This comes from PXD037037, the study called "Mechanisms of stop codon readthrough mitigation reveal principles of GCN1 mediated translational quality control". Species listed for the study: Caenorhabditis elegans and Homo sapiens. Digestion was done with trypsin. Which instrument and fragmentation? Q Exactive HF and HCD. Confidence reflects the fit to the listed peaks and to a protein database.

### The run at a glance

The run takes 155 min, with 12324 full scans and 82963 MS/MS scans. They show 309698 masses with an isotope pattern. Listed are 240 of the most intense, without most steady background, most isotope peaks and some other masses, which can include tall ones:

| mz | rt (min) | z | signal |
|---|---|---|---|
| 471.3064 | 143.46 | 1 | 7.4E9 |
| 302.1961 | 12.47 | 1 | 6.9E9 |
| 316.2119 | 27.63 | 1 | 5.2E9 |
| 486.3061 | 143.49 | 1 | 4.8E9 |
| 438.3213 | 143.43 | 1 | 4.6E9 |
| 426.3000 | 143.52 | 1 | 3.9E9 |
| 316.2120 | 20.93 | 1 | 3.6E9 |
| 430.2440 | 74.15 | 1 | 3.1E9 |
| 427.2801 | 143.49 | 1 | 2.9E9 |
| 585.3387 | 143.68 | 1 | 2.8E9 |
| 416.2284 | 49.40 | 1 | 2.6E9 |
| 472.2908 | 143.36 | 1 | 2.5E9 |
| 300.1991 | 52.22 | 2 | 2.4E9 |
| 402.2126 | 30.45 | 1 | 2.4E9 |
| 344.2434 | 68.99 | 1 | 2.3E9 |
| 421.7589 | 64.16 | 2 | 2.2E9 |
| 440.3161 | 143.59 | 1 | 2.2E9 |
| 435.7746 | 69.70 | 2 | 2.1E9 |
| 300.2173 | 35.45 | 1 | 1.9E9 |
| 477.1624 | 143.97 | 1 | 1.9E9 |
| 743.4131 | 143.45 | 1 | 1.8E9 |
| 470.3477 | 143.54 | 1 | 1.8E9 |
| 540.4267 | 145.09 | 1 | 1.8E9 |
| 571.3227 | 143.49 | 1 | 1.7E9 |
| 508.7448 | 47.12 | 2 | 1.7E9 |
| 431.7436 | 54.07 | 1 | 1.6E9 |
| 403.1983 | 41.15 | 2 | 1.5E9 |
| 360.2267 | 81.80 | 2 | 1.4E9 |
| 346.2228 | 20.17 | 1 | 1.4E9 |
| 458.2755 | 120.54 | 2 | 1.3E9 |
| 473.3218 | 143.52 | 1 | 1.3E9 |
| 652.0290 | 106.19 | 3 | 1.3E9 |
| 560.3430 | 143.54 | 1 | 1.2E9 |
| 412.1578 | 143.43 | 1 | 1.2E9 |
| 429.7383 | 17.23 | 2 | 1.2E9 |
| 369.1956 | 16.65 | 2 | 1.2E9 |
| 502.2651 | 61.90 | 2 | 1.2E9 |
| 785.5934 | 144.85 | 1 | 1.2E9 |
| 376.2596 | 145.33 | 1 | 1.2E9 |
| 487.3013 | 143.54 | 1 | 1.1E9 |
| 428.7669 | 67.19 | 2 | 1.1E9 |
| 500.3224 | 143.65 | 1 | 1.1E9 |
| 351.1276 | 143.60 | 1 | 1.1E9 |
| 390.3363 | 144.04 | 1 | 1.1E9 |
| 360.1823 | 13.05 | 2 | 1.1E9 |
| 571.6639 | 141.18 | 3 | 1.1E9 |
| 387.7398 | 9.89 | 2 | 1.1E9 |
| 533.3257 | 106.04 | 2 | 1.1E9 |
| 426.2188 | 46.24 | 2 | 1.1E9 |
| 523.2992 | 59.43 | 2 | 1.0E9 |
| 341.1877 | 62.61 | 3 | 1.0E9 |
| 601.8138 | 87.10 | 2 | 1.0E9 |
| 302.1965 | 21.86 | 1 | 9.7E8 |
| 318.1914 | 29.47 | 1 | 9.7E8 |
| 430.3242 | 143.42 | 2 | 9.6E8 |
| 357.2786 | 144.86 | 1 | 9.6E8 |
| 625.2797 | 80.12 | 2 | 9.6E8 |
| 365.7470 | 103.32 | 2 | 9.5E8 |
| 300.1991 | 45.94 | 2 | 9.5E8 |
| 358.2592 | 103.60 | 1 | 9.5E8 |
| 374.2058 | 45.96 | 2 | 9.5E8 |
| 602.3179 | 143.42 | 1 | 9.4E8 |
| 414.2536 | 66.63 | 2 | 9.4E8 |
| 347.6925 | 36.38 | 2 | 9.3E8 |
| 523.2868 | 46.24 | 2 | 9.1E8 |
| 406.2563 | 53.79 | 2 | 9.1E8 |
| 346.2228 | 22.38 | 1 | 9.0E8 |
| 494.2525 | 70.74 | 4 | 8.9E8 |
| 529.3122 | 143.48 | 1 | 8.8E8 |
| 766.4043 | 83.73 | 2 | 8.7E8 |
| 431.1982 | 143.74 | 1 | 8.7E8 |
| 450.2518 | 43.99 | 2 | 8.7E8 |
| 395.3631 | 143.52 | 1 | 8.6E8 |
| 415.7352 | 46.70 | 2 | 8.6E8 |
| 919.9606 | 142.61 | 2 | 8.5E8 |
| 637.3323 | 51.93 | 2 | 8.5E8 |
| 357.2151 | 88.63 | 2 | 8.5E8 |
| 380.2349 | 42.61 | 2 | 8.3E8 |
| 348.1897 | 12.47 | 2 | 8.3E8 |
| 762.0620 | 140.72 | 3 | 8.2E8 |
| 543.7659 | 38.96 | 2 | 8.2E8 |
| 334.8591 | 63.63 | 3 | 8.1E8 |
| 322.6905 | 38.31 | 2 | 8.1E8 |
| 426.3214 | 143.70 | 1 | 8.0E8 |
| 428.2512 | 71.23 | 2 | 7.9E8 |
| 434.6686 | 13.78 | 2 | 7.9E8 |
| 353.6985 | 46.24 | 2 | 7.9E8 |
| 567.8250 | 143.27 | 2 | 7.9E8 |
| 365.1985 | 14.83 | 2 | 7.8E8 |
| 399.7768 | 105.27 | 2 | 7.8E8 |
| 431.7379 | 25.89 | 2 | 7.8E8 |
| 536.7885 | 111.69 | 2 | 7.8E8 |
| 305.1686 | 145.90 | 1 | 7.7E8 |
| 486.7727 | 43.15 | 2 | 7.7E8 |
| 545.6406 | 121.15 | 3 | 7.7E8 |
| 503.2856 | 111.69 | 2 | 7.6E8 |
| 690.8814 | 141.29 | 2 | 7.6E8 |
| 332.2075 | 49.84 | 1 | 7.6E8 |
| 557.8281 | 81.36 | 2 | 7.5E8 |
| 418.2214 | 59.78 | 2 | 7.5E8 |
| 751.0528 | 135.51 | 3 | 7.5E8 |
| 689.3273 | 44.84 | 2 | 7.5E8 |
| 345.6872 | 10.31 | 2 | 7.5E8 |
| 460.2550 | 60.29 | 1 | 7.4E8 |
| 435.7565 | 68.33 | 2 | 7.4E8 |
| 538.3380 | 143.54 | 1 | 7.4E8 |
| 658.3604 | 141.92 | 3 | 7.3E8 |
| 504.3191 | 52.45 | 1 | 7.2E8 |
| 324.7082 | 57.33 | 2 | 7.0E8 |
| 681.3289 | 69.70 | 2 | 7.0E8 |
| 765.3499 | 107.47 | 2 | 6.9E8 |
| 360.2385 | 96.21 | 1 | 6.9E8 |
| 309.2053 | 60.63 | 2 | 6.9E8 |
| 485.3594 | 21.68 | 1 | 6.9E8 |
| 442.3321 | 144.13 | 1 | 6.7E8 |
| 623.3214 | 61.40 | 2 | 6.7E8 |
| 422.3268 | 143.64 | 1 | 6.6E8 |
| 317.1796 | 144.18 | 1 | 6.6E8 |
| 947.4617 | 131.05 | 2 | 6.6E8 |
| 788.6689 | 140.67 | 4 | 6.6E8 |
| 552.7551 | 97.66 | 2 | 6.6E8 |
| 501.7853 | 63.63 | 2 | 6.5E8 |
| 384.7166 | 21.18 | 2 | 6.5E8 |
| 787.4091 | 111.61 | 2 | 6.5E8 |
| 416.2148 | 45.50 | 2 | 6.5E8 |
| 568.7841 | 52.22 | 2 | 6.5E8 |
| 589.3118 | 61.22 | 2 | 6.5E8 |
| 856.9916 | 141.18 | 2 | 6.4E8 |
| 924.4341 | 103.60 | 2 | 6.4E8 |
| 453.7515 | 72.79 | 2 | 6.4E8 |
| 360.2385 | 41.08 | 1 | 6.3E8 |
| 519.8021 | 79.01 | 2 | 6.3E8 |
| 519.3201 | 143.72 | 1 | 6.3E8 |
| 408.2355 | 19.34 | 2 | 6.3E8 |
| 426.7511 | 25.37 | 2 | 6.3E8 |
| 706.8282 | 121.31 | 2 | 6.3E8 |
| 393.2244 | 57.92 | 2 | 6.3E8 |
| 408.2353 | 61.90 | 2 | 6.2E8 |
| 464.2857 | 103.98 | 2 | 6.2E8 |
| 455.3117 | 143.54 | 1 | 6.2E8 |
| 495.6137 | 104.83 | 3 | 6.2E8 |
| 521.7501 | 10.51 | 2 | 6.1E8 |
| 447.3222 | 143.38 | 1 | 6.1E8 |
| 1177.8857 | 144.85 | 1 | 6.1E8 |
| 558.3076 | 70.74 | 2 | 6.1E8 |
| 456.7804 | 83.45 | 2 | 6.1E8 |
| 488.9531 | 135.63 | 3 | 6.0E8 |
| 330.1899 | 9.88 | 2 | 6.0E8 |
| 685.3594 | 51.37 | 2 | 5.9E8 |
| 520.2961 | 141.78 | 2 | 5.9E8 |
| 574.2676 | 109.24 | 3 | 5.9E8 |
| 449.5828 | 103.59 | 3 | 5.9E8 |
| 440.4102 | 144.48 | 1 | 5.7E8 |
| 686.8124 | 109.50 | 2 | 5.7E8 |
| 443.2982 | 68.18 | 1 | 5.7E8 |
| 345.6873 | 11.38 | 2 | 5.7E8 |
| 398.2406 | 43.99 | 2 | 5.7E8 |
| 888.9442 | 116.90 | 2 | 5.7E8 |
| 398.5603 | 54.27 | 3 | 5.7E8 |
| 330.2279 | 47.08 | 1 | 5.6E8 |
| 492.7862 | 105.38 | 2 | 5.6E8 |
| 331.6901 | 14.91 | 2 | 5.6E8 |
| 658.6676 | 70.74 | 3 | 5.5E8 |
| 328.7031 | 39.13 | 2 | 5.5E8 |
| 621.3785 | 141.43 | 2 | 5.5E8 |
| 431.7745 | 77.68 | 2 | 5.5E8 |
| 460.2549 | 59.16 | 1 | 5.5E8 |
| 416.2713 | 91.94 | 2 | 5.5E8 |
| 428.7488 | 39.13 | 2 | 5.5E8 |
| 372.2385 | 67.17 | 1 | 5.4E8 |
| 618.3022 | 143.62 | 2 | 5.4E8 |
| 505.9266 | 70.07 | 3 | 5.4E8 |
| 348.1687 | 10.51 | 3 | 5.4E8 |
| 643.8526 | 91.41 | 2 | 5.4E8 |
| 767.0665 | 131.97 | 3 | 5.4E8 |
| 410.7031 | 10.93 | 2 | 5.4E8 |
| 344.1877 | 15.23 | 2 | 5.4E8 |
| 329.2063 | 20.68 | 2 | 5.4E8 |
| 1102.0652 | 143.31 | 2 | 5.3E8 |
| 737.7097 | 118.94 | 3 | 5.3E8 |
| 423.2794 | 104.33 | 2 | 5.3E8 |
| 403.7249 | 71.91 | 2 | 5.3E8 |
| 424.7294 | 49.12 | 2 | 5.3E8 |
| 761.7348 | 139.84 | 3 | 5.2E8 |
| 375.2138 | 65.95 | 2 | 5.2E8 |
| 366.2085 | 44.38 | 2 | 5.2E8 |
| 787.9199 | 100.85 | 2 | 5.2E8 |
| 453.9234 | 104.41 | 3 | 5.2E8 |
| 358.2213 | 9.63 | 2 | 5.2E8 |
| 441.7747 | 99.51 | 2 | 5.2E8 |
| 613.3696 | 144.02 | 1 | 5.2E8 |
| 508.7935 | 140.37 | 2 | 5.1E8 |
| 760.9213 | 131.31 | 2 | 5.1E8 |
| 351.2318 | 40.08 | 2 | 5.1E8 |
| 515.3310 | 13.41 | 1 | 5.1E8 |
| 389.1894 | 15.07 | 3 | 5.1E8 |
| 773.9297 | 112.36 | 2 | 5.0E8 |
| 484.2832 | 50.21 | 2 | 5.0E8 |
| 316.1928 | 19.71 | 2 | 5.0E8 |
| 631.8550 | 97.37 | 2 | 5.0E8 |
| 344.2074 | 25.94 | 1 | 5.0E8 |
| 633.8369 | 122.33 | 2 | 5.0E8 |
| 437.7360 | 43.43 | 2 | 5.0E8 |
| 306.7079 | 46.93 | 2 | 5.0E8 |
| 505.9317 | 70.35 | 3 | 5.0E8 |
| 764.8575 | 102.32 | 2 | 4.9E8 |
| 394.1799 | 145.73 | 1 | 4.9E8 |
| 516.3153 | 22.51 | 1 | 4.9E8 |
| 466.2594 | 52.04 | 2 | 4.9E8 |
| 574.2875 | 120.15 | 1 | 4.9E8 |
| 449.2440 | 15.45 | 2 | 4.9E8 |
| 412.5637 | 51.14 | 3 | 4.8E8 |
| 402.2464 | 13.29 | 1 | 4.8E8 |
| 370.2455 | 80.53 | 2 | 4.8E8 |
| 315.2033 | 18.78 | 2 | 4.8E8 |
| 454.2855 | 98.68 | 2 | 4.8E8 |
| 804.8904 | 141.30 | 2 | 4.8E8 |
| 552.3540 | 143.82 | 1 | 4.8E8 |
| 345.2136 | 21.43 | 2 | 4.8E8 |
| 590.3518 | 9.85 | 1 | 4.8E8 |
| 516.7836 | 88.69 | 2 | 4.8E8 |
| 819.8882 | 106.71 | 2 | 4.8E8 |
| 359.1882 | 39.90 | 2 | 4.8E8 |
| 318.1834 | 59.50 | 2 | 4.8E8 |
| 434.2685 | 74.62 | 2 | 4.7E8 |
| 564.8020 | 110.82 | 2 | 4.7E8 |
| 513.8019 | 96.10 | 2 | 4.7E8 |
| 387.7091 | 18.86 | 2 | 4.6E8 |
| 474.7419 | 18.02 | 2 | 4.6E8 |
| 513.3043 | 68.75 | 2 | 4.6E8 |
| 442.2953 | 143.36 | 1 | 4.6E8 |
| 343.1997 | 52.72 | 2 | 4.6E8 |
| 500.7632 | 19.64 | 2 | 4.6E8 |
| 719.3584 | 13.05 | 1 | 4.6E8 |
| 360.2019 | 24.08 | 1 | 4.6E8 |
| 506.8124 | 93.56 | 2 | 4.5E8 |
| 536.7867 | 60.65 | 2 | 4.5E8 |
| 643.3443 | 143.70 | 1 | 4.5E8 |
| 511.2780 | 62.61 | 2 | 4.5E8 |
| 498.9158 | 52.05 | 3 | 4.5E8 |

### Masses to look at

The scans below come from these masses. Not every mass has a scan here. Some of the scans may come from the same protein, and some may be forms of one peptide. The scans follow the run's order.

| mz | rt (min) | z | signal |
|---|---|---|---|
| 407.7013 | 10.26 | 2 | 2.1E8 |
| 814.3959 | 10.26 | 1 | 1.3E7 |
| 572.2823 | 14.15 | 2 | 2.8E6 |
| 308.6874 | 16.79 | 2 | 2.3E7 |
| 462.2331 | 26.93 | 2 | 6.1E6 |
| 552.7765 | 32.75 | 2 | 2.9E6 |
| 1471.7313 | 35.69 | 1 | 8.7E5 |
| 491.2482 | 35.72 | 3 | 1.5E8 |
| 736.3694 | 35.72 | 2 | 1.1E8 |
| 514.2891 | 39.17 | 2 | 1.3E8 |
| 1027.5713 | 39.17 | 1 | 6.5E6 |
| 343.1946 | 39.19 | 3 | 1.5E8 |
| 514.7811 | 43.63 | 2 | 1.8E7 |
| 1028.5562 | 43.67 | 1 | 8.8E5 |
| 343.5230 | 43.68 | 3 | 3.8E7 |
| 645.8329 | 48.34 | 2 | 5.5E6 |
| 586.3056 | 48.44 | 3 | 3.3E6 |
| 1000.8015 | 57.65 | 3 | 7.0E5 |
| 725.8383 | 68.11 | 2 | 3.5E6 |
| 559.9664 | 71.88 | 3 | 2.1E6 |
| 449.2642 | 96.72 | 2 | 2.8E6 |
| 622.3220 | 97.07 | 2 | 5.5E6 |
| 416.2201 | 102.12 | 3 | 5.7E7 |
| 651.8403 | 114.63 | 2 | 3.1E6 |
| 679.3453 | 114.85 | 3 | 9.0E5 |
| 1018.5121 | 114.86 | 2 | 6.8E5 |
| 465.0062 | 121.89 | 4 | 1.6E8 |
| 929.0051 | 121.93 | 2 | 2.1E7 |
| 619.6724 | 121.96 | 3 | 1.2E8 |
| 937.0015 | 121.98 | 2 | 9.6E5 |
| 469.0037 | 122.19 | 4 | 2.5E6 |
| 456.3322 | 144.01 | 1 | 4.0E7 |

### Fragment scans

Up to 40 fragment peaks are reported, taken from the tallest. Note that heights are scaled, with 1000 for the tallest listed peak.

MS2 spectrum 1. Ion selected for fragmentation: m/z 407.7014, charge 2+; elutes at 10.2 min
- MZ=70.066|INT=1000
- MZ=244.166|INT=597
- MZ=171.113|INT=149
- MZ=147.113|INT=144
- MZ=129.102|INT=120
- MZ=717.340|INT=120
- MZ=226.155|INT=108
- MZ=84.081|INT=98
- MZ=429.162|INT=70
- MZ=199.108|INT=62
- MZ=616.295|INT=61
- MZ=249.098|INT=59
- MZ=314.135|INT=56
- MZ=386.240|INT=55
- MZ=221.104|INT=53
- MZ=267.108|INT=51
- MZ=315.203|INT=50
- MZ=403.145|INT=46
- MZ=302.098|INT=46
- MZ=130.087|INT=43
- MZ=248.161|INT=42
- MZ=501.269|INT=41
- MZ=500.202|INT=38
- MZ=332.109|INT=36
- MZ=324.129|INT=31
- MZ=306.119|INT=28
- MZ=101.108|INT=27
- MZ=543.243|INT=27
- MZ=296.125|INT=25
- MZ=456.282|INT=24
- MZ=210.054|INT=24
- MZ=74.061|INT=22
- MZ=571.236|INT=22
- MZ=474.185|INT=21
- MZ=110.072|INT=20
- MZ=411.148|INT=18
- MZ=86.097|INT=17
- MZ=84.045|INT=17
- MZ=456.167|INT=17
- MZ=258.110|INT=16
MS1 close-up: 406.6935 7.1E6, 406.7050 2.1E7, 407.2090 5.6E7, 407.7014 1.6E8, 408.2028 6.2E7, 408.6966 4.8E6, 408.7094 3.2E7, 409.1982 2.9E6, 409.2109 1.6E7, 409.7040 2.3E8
Possible sequences:
1) PTDDAAPK: 99%
Protein: Large ribosomal subunit protein uL22 (rpl-17, Q9BL19)
Assigned peaks:
70.066 immonium P
244.166 y2
171.113 a2
147.113 y1
129.102 y1-H2O
717.340 y7
226.155 y2-H2O
84.081 immonium K-NH3
429.162 b4
199.108 b2
616.295 y6
314.135 b3
386.240 y4
315.203 y3
403.145 int. TDDA
302.098 int. DDA
130.087 y1-NH3
501.269 y5
500.202 b5
332.109 int. TDD
101.108 immonium K
543.243 a6
296.125 b3-H2O
74.061 immonium T
571.236 b6
411.148 b4-H2O
258.110 int. DAA

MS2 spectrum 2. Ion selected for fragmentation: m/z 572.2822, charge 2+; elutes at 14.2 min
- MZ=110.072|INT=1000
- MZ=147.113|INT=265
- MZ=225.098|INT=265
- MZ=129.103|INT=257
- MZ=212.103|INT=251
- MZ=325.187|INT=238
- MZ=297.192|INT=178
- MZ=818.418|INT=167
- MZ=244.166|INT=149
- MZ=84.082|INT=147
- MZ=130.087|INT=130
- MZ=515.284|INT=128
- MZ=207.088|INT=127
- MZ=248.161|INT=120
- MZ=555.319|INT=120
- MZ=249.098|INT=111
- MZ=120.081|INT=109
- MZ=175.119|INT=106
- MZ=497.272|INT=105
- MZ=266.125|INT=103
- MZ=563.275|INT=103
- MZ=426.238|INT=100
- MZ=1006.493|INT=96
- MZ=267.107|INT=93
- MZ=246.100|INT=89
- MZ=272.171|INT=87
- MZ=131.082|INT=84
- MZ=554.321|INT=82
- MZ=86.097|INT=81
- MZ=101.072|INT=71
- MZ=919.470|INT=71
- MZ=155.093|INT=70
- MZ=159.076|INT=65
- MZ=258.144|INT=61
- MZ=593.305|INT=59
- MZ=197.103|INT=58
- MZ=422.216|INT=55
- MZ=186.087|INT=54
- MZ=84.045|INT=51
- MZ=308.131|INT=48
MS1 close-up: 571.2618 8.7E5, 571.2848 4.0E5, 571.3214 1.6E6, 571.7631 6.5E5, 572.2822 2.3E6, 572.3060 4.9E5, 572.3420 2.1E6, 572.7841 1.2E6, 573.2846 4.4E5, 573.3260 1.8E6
Possible sequences:
1) HSTPQNQGFK: 99%
Protein: Fibronectin type-III domain-containing protein (let-805, Q9UB28)
Assigned peaks:
110.072 immonium H
147.113 y1
225.098 b2
129.103 y1-H2O
818.418 y7
84.082 immonium K-NH3
130.087 y1-NH3
207.088 b2-H2O
120.081 immonium F
563.275 precursor-H2O++
1006.493 y9
101.072 immonium Q
919.470 y8
593.305 y5
197.103 a2
186.087 int. QG
84.045 immonium Q-NH3

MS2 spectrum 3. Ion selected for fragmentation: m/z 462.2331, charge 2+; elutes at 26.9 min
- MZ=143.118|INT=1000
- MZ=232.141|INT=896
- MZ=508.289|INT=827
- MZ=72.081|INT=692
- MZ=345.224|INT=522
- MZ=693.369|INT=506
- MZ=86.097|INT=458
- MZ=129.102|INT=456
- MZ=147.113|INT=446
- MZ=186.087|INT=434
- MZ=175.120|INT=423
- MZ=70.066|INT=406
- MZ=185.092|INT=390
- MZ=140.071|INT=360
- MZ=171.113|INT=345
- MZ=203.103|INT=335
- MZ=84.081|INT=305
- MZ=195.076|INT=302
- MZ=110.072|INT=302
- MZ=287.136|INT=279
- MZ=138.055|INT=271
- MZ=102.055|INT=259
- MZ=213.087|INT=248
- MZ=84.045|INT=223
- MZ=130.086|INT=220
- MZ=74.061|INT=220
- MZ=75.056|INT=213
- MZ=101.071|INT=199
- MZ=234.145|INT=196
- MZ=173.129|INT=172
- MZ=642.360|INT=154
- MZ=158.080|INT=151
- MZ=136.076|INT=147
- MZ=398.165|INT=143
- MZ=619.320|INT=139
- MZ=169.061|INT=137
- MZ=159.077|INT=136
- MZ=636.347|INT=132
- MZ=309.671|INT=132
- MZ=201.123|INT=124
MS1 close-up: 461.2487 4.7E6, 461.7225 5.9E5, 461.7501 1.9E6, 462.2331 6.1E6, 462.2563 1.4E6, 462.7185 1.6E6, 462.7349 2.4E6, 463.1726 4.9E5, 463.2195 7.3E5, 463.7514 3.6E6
Possible sequences:
1) ETGQYIGR: 99%
Protein: Enhancer of rudimentary homolog 2 (erh-2, Q20057)
Assigned peaks:
232.141 y2
508.289 y4
345.224 y3
693.369 y6
86.097 immonium L/I
175.120 y1
203.103 a2
287.136 int. TGQ
102.055 a1
213.087 b2-H2O
84.045 immonium E-H2O
74.061 immonium T
101.071 immonium Q
136.076 immonium Y
398.165 b4-H2O
619.320 y5-NH3
636.347 y5

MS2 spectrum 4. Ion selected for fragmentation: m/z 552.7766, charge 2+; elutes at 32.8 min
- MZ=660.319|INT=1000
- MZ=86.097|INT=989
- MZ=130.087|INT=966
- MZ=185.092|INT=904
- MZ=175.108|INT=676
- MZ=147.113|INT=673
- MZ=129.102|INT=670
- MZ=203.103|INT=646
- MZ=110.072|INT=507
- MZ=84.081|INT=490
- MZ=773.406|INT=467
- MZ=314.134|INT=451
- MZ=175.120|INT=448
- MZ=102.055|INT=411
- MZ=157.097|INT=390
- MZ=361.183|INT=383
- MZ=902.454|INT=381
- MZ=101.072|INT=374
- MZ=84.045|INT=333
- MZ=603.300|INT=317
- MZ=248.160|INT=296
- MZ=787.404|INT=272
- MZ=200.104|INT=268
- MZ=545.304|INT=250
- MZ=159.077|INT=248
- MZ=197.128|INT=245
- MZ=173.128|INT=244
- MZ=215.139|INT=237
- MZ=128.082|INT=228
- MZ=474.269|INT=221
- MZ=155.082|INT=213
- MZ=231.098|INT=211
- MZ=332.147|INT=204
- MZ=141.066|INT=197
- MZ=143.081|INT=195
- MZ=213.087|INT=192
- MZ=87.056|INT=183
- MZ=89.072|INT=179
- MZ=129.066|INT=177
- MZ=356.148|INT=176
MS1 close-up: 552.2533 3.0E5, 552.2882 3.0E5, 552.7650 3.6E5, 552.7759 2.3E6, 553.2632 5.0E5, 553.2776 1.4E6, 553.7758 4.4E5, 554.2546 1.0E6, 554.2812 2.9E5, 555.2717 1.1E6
Possible sequences:
1) TTELGPEETK: 99%
Protein: Fibronectin type-III domain-containing protein (let-805, Q9UB28)
Assigned peaks:
660.319 y6
86.097 immonium L/I
130.087 y1-NH3
185.092 b2-H2O
175.108 a2
147.113 y1
129.102 y1-H2O
203.103 b2
84.081 immonium K-NH3
773.406 y7
314.134 b3-H2O
102.055 immonium E
902.454 y8
84.045 immonium E-H2O
603.300 y5
248.160 y2
155.082 int. GP
231.098 int. TE
332.147 b3
213.087 int. TE-H2O
356.148 int. PEE

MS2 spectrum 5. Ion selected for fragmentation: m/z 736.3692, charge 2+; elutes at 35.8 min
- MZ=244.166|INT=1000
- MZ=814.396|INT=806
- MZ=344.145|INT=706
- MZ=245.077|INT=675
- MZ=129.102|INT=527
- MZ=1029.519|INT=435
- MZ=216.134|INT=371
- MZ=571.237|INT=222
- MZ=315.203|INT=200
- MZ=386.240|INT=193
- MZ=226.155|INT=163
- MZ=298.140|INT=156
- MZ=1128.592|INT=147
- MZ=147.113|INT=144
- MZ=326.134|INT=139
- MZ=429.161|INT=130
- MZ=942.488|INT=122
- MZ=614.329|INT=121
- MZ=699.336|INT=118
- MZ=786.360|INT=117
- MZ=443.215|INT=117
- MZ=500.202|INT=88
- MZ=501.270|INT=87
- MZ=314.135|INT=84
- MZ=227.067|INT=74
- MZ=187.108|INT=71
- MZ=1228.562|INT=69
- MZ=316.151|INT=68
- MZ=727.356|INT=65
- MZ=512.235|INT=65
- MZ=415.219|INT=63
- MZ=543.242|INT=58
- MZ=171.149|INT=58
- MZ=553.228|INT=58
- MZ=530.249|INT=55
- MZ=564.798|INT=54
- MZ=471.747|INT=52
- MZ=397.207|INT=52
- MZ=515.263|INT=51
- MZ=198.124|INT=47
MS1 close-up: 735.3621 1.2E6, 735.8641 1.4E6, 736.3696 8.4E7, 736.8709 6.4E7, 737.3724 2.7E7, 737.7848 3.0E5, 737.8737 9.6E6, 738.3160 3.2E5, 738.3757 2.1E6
Compared with scan 1, this peptide measures about 657.34 Da heavier. Recurring here: scan 1's y1, y2, y3, y4 and y5. Shifted by that mass: scan 1's b6 to 1228.562 (b12 here).
Possible sequences:
1) EDVVSKPTDDAAPK: 99%
Protein: Large ribosomal subunit protein uL22 (rpl-17, Q9BL19)
Assigned peaks:
244.166 y2
814.396 y8
344.145 b3
245.077 b2
129.102 y1-H2O
1029.519 y10
216.134 int. SK
571.237 int. PTDDAA
315.203 y3
386.240 y4
226.155 y2-H2O
1128.592 y11
147.113 y1
326.134 b3-H2O
429.161 int. PTDD
942.488 y9
614.329 y12++
699.336 y7-H2O
443.215 b4
500.202 int. PTDDA
501.270 y5
314.135 int. PTD
227.067 b2-H2O
187.108 int. VS
1228.562 b12
316.151 a3
727.356 precursor-H2O++
512.235 b5-H2O
415.219 a4
530.249 b5
564.798 y11++
471.747 y9++
515.263 y10++
198.124 int. SK-H2O

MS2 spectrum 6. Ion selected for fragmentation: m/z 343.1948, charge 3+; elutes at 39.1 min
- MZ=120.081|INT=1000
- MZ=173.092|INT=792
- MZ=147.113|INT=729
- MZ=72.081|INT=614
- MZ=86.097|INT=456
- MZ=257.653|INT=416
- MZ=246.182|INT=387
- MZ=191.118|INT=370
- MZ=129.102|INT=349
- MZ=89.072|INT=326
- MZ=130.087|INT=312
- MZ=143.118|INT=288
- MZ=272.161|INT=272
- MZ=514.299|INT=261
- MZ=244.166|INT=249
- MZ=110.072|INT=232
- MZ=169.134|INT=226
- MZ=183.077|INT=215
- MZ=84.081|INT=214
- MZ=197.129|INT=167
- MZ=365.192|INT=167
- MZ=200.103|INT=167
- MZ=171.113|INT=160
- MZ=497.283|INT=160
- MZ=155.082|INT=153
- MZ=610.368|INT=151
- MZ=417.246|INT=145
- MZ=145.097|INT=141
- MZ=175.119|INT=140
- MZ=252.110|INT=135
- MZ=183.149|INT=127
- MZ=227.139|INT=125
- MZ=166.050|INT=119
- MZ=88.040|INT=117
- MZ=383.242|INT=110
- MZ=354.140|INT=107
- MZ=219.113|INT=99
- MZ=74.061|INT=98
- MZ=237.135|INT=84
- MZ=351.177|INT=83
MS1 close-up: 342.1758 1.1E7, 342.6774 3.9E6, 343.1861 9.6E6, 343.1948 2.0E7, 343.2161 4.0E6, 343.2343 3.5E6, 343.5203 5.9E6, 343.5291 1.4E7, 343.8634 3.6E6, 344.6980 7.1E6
Possible sequences:
1) AQAFLNHVK: 99%
Protein: Large ribosomal subunit protein uL22 (rpl-17, Q9BL19)
Assigned peaks:
120.081 immonium F
147.113 y1
72.081 immonium V
86.097 immonium L/I
246.182 y2
191.118 int. AF-CO
129.102 y1-H2O
130.087 y1-NH3
110.072 immonium H
183.077 b2-NH3
84.081 immonium K-NH3
365.192 int. LNH
200.103 b2
497.283 y4
610.368 y5
252.110 int. NH
383.242 y3
219.113 int. AF
74.061 y1++
237.135 int. HV
351.177 int. NHV

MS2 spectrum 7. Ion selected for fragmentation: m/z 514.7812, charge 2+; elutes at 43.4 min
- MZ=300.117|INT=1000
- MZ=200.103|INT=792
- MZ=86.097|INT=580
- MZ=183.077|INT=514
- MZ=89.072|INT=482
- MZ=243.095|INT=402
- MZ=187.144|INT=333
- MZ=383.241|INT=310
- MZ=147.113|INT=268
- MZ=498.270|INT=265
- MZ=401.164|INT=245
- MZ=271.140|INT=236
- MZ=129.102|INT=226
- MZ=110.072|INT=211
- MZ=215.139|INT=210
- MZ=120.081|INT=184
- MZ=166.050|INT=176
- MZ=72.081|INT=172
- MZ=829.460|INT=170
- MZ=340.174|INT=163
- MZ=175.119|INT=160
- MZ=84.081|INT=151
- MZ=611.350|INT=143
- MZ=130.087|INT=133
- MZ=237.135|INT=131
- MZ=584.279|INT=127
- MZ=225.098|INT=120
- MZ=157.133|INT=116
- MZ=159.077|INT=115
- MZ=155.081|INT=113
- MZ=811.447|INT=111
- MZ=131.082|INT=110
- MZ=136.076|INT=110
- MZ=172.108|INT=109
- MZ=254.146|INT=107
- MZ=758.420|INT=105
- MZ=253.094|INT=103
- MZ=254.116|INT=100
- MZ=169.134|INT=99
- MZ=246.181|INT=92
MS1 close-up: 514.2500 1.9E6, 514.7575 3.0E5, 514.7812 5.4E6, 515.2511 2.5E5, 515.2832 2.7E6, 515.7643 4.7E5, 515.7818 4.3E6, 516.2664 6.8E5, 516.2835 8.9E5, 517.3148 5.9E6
Against scan 6, this peptide measures about 0.99 Da heavier. Shared peaks include scan 6's b2, y1, y2 and y3. Shifted by that mass: scan 6's y4 to 498.270, y5 to 611.350.
Possible sequences:
1) AQAFLN(deam)HVK: 99%
Protein: Large ribosomal subunit protein uL22 (rpl-17, Q9BL19)
Assigned peaks:
200.103 b2
86.097 immonium L/I
183.077 b2-NH3
383.241 y3
147.113 y1
498.270 y4
271.140 b3
129.102 y1-H2O
110.072 immonium H
120.081 immonium F
72.081 immonium V
829.460 y7
84.081 immonium K-NH3
611.350 y5
130.087 y1-NH3
237.135 int. HV
225.098 int. N(deam)H-CO
172.108 a2
758.420 y6
253.094 int. N(deam)H
254.116 b3-NH3
246.181 y2

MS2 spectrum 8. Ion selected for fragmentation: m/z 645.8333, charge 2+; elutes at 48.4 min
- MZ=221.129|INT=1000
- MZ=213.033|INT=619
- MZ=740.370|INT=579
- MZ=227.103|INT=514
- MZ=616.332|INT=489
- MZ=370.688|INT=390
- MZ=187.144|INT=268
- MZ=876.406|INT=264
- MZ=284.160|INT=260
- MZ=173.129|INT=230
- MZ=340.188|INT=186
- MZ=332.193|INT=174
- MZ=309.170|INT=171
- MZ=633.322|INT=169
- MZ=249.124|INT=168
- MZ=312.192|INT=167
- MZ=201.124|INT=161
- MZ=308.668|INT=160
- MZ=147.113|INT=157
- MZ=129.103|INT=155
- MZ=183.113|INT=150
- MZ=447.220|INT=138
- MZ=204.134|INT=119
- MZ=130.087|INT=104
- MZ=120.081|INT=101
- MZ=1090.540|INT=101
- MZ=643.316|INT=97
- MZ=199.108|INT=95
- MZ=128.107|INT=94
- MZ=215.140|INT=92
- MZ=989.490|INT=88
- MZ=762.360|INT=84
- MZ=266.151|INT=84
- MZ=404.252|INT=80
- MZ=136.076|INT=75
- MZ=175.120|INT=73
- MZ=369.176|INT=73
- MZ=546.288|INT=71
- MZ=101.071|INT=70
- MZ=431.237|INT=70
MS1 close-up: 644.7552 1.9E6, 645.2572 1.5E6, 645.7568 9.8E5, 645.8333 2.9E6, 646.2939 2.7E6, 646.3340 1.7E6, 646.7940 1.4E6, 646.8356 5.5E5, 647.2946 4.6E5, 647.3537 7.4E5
Possible sequences:
1) VTTLNESVDGAGK: 99%
Protein: PITH domain-containing protein ZK353.9 (ZK353.9, Q95ZI6)
Assigned peaks:
876.406 y9
284.160 b3-H2O
173.129 a2
332.193 y4
633.322 y7
201.124 b2
147.113 y1
129.103 y1-H2O
183.113 b2-H2O
447.220 y5
204.134 y2
130.087 y1-NH3
1090.540 y11
989.490 y10
762.360 y8
546.288 y6

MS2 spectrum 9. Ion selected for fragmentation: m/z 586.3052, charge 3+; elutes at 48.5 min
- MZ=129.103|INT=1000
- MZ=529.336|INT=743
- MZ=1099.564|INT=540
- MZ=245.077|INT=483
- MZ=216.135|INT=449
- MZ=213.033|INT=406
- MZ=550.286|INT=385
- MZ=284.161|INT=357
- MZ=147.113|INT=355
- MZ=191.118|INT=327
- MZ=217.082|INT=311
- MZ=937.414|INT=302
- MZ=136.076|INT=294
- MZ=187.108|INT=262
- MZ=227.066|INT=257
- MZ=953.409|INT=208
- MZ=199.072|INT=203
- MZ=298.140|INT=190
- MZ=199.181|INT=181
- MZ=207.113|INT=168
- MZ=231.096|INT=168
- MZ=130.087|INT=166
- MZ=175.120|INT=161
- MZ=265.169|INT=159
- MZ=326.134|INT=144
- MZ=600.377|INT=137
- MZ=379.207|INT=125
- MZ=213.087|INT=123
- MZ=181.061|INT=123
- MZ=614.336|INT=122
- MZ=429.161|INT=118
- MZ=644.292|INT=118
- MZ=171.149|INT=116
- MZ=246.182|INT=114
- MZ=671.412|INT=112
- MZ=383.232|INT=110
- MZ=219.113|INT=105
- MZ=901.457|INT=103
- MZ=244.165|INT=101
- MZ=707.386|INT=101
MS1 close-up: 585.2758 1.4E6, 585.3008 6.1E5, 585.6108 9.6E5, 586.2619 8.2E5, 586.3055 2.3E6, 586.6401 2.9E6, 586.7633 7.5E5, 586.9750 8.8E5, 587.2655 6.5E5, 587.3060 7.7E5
Compared with scan 5, this peptide measures about 285.17 Da heavier. The peaks in common include scan 5's b2 and y1. Shifted by that mass, divided by the ion's charge: that scan's y2 to 529.336 (y4 here), y3 to 600.377 (y5 here), y4 to 671.412 (y6 here), y8 to 1099.564 (y10 here), y9++ to 614.336 (y11++ here).
Possible sequences:
1) EDVVSKPTDDAAPK(cm)VK: 75%
Protein: Large ribosomal subunit protein uL22 (rpl-17, Q9BL19), if the peptide is right
Assigned peaks:
129.103 y1-H2O
529.336 y4
1099.564 y10
245.077 b2
216.135 int. SK
550.286 y10++
284.161 int. PK(cm)
147.113 y1
217.082 a2
187.108 int. VS
227.066 b2-H2O
130.087 y1-NH3
265.169 y4++
326.134 b3-H2O
600.377 y5
614.336 y11++
429.161 int. PTDD
246.182 y2
671.412 y6
383.232 int. PK(cm)V
901.457 y8
707.386 y13++

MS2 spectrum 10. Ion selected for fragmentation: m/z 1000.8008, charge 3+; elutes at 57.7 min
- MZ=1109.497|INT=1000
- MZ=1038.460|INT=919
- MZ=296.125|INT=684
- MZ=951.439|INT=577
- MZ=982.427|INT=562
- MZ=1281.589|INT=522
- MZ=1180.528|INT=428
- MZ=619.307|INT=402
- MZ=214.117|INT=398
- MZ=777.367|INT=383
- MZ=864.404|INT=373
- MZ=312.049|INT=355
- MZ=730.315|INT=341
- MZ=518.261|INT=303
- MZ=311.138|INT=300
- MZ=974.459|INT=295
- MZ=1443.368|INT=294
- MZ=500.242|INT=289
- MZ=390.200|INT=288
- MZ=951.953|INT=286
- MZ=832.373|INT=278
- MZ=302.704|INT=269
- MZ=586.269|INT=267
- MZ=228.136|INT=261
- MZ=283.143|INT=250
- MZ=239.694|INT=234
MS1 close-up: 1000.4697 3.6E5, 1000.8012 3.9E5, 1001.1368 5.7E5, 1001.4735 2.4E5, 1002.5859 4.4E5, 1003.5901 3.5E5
Possible sequences:
1) NVTNSSSAAAAASGAQTTGATAASSSSATQQDK via the M+1 peak: 90%
Protein: Fibronectin type-III domain-containing protein (let-805, Q9UB28)
Assigned peaks:
1109.497 y11
1038.460 y10
951.439 y9
1281.589 y13
1180.528 y12
619.307 y5
214.117 b2
777.367 y7
864.404 y8
518.261 y4
974.459 b11
500.242 y4-H2O
390.200 y3
832.373 b9

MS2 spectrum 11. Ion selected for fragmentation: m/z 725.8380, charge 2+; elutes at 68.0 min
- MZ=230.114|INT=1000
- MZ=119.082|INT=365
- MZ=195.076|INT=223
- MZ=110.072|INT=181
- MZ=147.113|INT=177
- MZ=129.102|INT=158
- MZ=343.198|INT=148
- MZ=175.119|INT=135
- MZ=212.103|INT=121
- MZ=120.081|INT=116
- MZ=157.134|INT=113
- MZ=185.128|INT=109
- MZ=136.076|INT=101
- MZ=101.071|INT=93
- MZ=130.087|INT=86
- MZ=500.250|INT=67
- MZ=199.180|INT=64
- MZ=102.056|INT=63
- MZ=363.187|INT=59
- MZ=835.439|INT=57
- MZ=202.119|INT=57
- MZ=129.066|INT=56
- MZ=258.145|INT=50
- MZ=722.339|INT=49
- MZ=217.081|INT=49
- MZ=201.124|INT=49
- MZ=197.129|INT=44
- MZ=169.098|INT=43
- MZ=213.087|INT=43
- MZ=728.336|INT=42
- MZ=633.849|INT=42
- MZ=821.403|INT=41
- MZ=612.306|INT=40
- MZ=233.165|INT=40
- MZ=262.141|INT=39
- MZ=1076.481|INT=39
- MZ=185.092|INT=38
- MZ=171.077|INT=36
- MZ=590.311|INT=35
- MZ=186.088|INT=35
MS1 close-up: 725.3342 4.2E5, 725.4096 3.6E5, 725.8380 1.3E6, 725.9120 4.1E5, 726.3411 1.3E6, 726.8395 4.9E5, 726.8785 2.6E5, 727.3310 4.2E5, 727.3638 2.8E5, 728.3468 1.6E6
Possible sequences:
1) IATDNDVDVETMK: 90%
Protein: BAG family molecular chaperone regulator 1 (bag-1, O44739)
Assigned peaks:
147.113 y1
129.102 y1-H2O
157.134 a2
185.128 b2
130.087 y1-NH3
102.056 immonium E
722.339 y6
821.403 y7

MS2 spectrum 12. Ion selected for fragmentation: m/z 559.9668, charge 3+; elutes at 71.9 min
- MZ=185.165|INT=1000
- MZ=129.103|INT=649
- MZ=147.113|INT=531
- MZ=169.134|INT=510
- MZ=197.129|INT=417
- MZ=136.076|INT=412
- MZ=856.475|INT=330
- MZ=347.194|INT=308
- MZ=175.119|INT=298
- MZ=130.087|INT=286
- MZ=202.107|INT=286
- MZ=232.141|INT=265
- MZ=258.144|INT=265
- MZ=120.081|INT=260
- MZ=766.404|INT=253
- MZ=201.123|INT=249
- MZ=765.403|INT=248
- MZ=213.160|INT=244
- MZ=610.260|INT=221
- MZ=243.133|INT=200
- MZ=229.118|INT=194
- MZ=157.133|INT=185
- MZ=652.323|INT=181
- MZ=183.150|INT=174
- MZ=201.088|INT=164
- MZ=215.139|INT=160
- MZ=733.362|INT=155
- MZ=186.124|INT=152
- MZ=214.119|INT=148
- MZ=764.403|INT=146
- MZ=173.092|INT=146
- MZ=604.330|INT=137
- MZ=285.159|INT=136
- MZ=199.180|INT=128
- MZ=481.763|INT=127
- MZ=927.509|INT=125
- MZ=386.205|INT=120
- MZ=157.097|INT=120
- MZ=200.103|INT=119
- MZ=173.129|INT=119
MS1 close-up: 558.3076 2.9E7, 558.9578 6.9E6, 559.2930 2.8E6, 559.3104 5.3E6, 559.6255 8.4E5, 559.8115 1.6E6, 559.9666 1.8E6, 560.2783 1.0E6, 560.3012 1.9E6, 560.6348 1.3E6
Possible sequences:
1) LVTN(deam)GQHAPLLEEQK: 70%
Protein: Fibronectin type-III domain-containing protein (let-805, Q9UB28), if the peptide is right
Assigned peaks:
185.165 a2
129.103 y1-H2O
147.113 y1
856.475 y7
130.087 y1-NH3
258.144 y2-NH3
766.404 b14++
213.160 b2
733.362 y13++
927.509 y8
386.205 y3-H2O

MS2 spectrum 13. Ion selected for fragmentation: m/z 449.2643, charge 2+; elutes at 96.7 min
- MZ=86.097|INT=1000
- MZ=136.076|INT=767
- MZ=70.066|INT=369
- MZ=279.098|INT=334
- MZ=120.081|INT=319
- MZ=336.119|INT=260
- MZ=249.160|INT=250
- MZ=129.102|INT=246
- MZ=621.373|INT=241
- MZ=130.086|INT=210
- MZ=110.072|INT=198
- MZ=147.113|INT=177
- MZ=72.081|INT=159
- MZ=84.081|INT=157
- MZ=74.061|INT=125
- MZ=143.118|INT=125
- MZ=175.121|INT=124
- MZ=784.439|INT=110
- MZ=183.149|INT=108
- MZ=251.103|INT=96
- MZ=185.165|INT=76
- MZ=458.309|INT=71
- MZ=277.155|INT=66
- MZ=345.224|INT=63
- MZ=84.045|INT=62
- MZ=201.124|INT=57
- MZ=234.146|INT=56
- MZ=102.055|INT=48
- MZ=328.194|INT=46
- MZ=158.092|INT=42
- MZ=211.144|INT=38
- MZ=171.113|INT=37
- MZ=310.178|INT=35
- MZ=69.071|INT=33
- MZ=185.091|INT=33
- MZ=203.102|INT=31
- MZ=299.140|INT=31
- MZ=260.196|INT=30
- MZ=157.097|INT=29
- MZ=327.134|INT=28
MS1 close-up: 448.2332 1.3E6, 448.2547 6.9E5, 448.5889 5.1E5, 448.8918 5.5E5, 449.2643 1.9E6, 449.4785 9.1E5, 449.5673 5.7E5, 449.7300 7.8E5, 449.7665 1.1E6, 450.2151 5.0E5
Possible sequences:
1) IYYIGLR: 99%
Protein: PITH domain-containing protein ZK353.9 (ZK353.9, Q95ZI6)
Assigned peaks:
86.097 immonium L/I
136.076 immonium Y
249.160 a2
621.373 y5
143.118 int. IG-CO
175.121 y1
784.439 y6
458.309 y4
277.155 b2
345.224 y3
328.194 y3-NH3
158.092 y1-NH3
171.113 int. IG
299.140 int. YY-CO
327.134 int. YY

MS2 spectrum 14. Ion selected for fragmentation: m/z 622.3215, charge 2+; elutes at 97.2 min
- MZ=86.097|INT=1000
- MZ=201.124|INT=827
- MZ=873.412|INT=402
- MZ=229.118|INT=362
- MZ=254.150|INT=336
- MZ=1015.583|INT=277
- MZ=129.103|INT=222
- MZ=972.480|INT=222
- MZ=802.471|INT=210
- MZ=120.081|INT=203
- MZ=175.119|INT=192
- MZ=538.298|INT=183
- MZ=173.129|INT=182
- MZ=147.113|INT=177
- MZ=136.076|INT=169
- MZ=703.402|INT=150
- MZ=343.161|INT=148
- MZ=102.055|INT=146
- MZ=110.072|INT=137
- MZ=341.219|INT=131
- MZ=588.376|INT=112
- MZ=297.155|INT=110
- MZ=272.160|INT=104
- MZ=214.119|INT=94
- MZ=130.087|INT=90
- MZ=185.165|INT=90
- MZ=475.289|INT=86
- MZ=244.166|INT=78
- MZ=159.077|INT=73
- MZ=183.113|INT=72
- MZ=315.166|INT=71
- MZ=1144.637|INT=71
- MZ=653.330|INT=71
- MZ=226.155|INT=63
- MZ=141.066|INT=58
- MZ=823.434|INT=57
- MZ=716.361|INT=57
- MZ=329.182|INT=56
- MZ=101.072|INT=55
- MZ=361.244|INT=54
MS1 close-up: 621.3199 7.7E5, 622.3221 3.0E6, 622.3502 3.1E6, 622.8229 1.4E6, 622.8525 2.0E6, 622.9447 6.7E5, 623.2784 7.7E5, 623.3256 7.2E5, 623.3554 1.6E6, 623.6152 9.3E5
Possible sequences:
1) GTIVGYDISYR: 99%
Protein: Fibronectin type-III domain-containing protein (let-805, Q9UB28)
Assigned peaks:
86.097 immonium L/I
201.124 int. IS
873.412 y7
229.118 int. DI
254.150 b3-H2O
972.480 y8
175.119 y1
538.298 y4
173.129 int. IS-CO
136.076 immonium Y
272.160 b3
244.166 a3
159.077 b2
183.113 int. IS-H2O
653.330 y5
141.066 b2-H2O

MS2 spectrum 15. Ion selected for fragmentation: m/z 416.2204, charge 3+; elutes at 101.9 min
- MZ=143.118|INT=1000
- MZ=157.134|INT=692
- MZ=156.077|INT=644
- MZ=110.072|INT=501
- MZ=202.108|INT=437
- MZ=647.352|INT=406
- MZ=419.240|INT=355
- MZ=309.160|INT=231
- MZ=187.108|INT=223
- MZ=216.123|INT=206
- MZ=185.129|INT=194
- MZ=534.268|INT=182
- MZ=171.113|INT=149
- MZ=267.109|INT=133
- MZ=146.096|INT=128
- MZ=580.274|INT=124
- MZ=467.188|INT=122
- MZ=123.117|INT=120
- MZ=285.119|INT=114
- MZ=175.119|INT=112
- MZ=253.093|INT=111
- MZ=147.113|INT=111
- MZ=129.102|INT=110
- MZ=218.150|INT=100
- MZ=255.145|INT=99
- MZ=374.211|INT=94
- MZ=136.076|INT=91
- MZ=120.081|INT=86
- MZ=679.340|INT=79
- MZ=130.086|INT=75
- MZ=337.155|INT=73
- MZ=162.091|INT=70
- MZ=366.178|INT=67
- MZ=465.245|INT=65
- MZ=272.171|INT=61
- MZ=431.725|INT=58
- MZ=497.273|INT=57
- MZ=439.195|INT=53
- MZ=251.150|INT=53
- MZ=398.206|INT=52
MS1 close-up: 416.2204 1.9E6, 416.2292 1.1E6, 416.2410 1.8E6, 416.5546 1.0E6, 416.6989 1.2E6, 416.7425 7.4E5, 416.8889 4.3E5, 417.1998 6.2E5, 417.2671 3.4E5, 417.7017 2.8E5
Possible sequences:
1) GLDVDHLVIEH: 99%
Protein: Large ribosomal subunit protein uL22 (rpl-17, Q9BL19)
Assigned peaks:
143.118 a2
156.077 y1
110.072 immonium H
171.113 b2
267.109 y2-H2O
467.188 int. DVDH
285.119 y2
374.211 y6++
366.178 int. DHL
465.245 int. VDHL
431.725 y7++
497.273 y4
398.206 y3

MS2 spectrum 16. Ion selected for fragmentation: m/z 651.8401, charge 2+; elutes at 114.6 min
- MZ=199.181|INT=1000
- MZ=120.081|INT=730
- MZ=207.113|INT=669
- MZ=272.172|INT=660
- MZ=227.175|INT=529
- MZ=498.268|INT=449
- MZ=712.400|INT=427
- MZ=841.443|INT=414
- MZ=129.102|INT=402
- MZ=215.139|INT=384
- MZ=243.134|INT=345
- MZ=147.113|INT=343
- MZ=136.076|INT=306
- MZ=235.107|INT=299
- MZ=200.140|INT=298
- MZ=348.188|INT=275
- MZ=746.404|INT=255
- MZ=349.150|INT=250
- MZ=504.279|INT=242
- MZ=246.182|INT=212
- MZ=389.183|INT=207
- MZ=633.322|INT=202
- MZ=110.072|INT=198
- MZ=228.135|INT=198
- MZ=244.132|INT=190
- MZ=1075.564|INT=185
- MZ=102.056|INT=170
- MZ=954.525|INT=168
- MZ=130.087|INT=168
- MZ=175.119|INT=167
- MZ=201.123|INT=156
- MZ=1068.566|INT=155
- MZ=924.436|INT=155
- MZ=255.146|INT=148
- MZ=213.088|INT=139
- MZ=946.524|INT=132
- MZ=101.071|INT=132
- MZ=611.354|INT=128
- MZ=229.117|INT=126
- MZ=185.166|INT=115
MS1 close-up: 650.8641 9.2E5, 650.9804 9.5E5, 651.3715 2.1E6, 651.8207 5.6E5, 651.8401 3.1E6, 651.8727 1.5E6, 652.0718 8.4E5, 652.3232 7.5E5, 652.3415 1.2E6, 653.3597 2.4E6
Possible sequences:
1) SFNLETLPEPR: 99%
Protein: Fibronectin type-III domain-containing protein (let-805, Q9UB28)
Assigned peaks:
120.081 immonium F
207.113 a2
272.172 y2
498.268 y4
712.400 y6
841.443 y7
215.139 int. TL
243.134 int. LE
235.107 b2
200.140 int. NL-CO
348.188 y6-NH3++
349.150 b3
228.135 int. NL
102.056 immonium E
954.525 y8
175.119 y1
1068.566 y9
255.146 y2-NH3
611.354 y5

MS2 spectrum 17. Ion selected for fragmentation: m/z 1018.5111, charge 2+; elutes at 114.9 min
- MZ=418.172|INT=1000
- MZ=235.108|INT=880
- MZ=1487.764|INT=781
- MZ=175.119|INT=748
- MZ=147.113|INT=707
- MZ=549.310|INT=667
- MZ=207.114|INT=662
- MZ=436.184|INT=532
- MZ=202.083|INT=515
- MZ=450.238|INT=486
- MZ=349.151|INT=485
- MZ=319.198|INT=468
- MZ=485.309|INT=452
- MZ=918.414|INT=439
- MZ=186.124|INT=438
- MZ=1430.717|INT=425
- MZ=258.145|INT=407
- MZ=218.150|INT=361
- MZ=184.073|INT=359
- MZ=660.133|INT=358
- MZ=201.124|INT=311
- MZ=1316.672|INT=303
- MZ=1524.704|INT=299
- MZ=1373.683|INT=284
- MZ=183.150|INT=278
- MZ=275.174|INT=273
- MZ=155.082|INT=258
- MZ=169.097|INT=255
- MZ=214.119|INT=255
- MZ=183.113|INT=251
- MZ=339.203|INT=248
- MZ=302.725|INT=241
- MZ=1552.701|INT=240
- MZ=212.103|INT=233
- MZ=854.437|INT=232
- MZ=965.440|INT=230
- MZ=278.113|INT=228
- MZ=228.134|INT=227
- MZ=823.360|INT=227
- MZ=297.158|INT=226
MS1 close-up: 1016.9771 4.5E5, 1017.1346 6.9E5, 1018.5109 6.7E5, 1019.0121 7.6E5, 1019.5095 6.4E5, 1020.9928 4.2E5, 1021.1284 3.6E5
Possible sequences:
1) AYNSIGGGPNTENLVVMTAK: 99%
Protein: Fibronectin type-III domain-containing protein (let-805, Q9UB28)
Assigned peaks:
418.172 b4-H2O
235.108 b2
1487.764 y15
147.113 y1
549.310 y5
207.114 a2
436.184 b4
202.083 int. NS
450.238 y4
349.151 b3
319.198 y3
1430.717 y14
258.145 int. SIG
218.150 y2
184.073 int. NS-H2O
201.124 y2-NH3
155.082 int. GP
212.103 int. PN
278.113 int. YN
228.134 int. NL

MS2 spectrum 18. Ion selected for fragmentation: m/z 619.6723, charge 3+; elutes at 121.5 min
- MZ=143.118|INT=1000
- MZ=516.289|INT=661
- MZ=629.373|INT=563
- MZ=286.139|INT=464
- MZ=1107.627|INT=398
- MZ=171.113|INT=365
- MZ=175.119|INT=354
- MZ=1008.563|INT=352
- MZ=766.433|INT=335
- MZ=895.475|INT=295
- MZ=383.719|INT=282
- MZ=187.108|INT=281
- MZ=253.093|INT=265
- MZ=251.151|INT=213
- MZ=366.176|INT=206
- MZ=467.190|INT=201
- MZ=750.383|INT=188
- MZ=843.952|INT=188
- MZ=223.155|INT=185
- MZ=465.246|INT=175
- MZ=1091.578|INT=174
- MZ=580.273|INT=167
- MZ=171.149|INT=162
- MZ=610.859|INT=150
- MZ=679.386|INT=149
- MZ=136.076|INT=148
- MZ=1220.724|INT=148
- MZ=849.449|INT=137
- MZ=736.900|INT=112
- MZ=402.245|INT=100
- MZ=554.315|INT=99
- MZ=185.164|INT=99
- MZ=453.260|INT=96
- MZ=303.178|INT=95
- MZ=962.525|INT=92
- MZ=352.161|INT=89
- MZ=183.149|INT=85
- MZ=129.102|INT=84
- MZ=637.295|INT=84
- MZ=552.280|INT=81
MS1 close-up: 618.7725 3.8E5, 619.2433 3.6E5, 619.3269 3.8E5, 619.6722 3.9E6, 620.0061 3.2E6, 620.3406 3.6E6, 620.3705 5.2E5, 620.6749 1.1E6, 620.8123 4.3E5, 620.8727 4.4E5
Against scan 15, the neutral mass is about 610.36 Da heavier. The peaks in common include that scan's b2. Moved by the same mass, divided by the ion's charge: that scan's y1 to 766.433 (y6 here), y2 to 895.475 (y7 here), y3 to 1008.563 (y8 here), y4 to 1107.627 (y9 here), y6++ to 679.386 (y11++ here).
Possible sequences:
1) GLDVDHLVIEHINVQR: 99%
Protein: Large ribosomal subunit protein uL22 (rpl-17, Q9BL19)
Assigned peaks:
143.118 a2
516.289 y4
629.373 y5
286.139 b3
1107.627 y9
171.113 b2
175.119 y1
1008.563 y8
766.433 y6
895.475 y7
383.719 y6++
253.093 int. DH
251.151 int. HL
366.176 int. DHL
467.190 int. DVDH
750.383 b7
843.952 y14++
223.155 int. HL-CO
465.246 int. VDHL
1091.578 b10
610.859 y10++
679.386 y11++
1220.724 y10
849.449 b8
736.900 y12++
402.245 y3
554.315 y9++
303.178 y2
962.525 b9
352.161 int. VDH
637.295 b6

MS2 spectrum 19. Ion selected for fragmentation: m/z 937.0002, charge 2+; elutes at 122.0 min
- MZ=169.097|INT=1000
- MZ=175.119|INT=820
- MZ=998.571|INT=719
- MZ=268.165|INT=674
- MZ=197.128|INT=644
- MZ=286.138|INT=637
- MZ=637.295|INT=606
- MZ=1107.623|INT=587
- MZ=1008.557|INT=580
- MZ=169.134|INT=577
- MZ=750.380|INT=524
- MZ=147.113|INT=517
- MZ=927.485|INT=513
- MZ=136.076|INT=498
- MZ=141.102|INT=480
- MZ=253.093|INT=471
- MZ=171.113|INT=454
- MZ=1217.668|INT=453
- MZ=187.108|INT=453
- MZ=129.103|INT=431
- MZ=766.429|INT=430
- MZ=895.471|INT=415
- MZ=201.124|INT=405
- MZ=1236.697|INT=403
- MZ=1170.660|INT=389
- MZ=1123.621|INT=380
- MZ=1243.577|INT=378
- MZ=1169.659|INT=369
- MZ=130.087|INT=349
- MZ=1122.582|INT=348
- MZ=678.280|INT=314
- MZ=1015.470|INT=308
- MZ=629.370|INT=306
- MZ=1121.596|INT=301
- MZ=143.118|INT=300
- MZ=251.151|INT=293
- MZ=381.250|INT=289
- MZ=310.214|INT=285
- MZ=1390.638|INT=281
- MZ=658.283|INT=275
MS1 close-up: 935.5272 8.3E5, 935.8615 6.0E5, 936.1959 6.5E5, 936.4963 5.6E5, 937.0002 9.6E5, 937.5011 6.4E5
Possible sequences: no peptide assigned

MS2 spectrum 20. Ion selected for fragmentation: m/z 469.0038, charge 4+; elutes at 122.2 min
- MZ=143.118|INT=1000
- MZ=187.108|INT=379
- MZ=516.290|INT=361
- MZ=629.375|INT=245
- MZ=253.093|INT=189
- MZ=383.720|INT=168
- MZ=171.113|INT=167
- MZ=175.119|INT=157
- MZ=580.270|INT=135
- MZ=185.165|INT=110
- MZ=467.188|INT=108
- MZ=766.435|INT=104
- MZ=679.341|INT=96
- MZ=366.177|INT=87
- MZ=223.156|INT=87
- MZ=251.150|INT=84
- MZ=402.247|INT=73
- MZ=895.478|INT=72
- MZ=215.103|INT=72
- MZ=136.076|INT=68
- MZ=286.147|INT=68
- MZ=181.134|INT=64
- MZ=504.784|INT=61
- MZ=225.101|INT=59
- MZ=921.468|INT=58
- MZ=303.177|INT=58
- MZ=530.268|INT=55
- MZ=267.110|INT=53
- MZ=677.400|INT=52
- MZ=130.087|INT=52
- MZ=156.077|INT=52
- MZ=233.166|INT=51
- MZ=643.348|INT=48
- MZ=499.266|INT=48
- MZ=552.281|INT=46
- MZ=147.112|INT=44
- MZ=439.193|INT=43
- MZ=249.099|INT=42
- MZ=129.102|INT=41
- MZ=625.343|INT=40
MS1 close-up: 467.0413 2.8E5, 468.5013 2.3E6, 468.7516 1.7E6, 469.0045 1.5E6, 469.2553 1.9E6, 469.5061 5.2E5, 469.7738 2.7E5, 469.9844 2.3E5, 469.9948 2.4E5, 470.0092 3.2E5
Against scan 18, this peptide measures about 15.99 Da heavier. Recurring here: scan 18's y1, y2, y3, y4, y5, y6, y6++ and y7.
Possible sequences:
1) GLDVDH(ox)LVIEHINVQR: 65%
Protein: Large ribosomal subunit protein uL22 (rpl-17, Q9BL19), if the peptide is right
Assigned peaks:
143.118 a2
187.108 int. DV-CO
516.290 y4
629.375 y5
383.720 y6++
171.113 b2
175.119 y1
766.435 y6
223.156 int. HI-CO
251.150 int. HI
402.247 y3
895.478 y7
215.103 int. DV
504.784 y8++
303.177 y2
267.110 int. EH
499.266 y4-NH3
249.099 int. EH-H2O

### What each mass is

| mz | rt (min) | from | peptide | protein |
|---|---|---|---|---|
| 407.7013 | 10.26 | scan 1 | PTDDAAPK | rpl-17 |
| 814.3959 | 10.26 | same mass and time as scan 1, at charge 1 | PTDDAAPK | rpl-17 |
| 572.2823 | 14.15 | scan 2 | HSTPQNQGFK | let-805 |
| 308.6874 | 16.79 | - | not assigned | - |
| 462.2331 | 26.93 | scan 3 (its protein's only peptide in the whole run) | ETGQYIGR | erh-2 (rests on one peptide) |
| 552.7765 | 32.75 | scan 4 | TTELGPEETK | let-805 |
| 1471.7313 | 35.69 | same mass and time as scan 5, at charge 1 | EDVVSKPTDDAAPK | rpl-17 |
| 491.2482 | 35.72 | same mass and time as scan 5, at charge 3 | EDVVSKPTDDAAPK | rpl-17 |
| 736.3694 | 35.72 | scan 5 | EDVVSKPTDDAAPK | rpl-17 |
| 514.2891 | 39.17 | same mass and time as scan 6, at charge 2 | AQAFLNHVK | rpl-17 |
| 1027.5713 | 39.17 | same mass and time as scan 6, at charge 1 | AQAFLNHVK | rpl-17 |
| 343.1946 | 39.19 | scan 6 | AQAFLNHVK | rpl-17 |
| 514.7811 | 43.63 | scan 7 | AQAFLN(deam)HVK | rpl-17 |
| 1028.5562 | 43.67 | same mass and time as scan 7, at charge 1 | AQAFLN(deam)HVK | rpl-17 |
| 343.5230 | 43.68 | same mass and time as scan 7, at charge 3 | AQAFLN(deam)HVK | rpl-17 |
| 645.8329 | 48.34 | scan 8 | VTTLNESVDGAGK | ZK353.9 |
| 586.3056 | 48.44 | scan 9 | EDVVSKPTDDAAPK(cm)VK (uncertain) | rpl-17, if the peptide is right |
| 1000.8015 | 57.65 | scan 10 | NVTNSSSAAAAASGAQTTGATAASSSSATQQDK via the M+1 peak | let-805 |
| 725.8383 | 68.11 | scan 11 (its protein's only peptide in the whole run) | IATDNDVDVETMK | bag-1 (rests on one peptide) |
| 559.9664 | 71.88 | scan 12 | LVTN(deam)GQHAPLLEEQK (uncertain) | let-805, if the peptide is right |
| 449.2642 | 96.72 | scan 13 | IYYIGLR | ZK353.9 |
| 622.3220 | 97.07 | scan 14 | GTIVGYDISYR | let-805 |
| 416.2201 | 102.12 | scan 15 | GLDVDHLVIEH | rpl-17 |
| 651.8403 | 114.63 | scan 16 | SFNLETLPEPR | let-805 |
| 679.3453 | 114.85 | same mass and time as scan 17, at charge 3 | AYNSIGGGPNTENLVVMTAK | let-805 |
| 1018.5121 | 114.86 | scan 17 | AYNSIGGGPNTENLVVMTAK | let-805 |
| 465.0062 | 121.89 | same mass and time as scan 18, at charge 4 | GLDVDHLVIEHINVQR | rpl-17 |
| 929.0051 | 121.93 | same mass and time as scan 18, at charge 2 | GLDVDHLVIEHINVQR | rpl-17 |
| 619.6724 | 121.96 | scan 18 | GLDVDHLVIEHINVQR | rpl-17 |
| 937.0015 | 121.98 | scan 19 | not assigned | - |
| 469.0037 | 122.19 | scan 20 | GLDVDH(ox)LVIEHINVQR (uncertain) | rpl-17, if the peptide is right |
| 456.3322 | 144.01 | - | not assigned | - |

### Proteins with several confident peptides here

- Scans 1, 5, 6, 7, 15 and 18: 5 peptides of Large ribosomal subunit protein uL22 (rpl-17, Q9BL19). These scans cover residues 46-54, 108-123 and 156-169 of its 187 residues. Scans 9 and 20 may belong here too.
- Scans 2, 4, 10, 14, 16 and 17: 6 peptides of Fibronectin type-III domain-containing protein (let-805, Q9UB28). These scans cover residues 1242-1251, 1938-1948, 1997-2006, 2093-2112, 3843-3853 and 4364-4396 of its 4450 residues. Scan 12 may belong here too.
- Scans 8 and 13: 2 peptides of PITH domain-containing protein ZK353.9 (ZK353.9, Q95ZI6). These scans cover residues 37-49 and 164-170 of its 208 residues.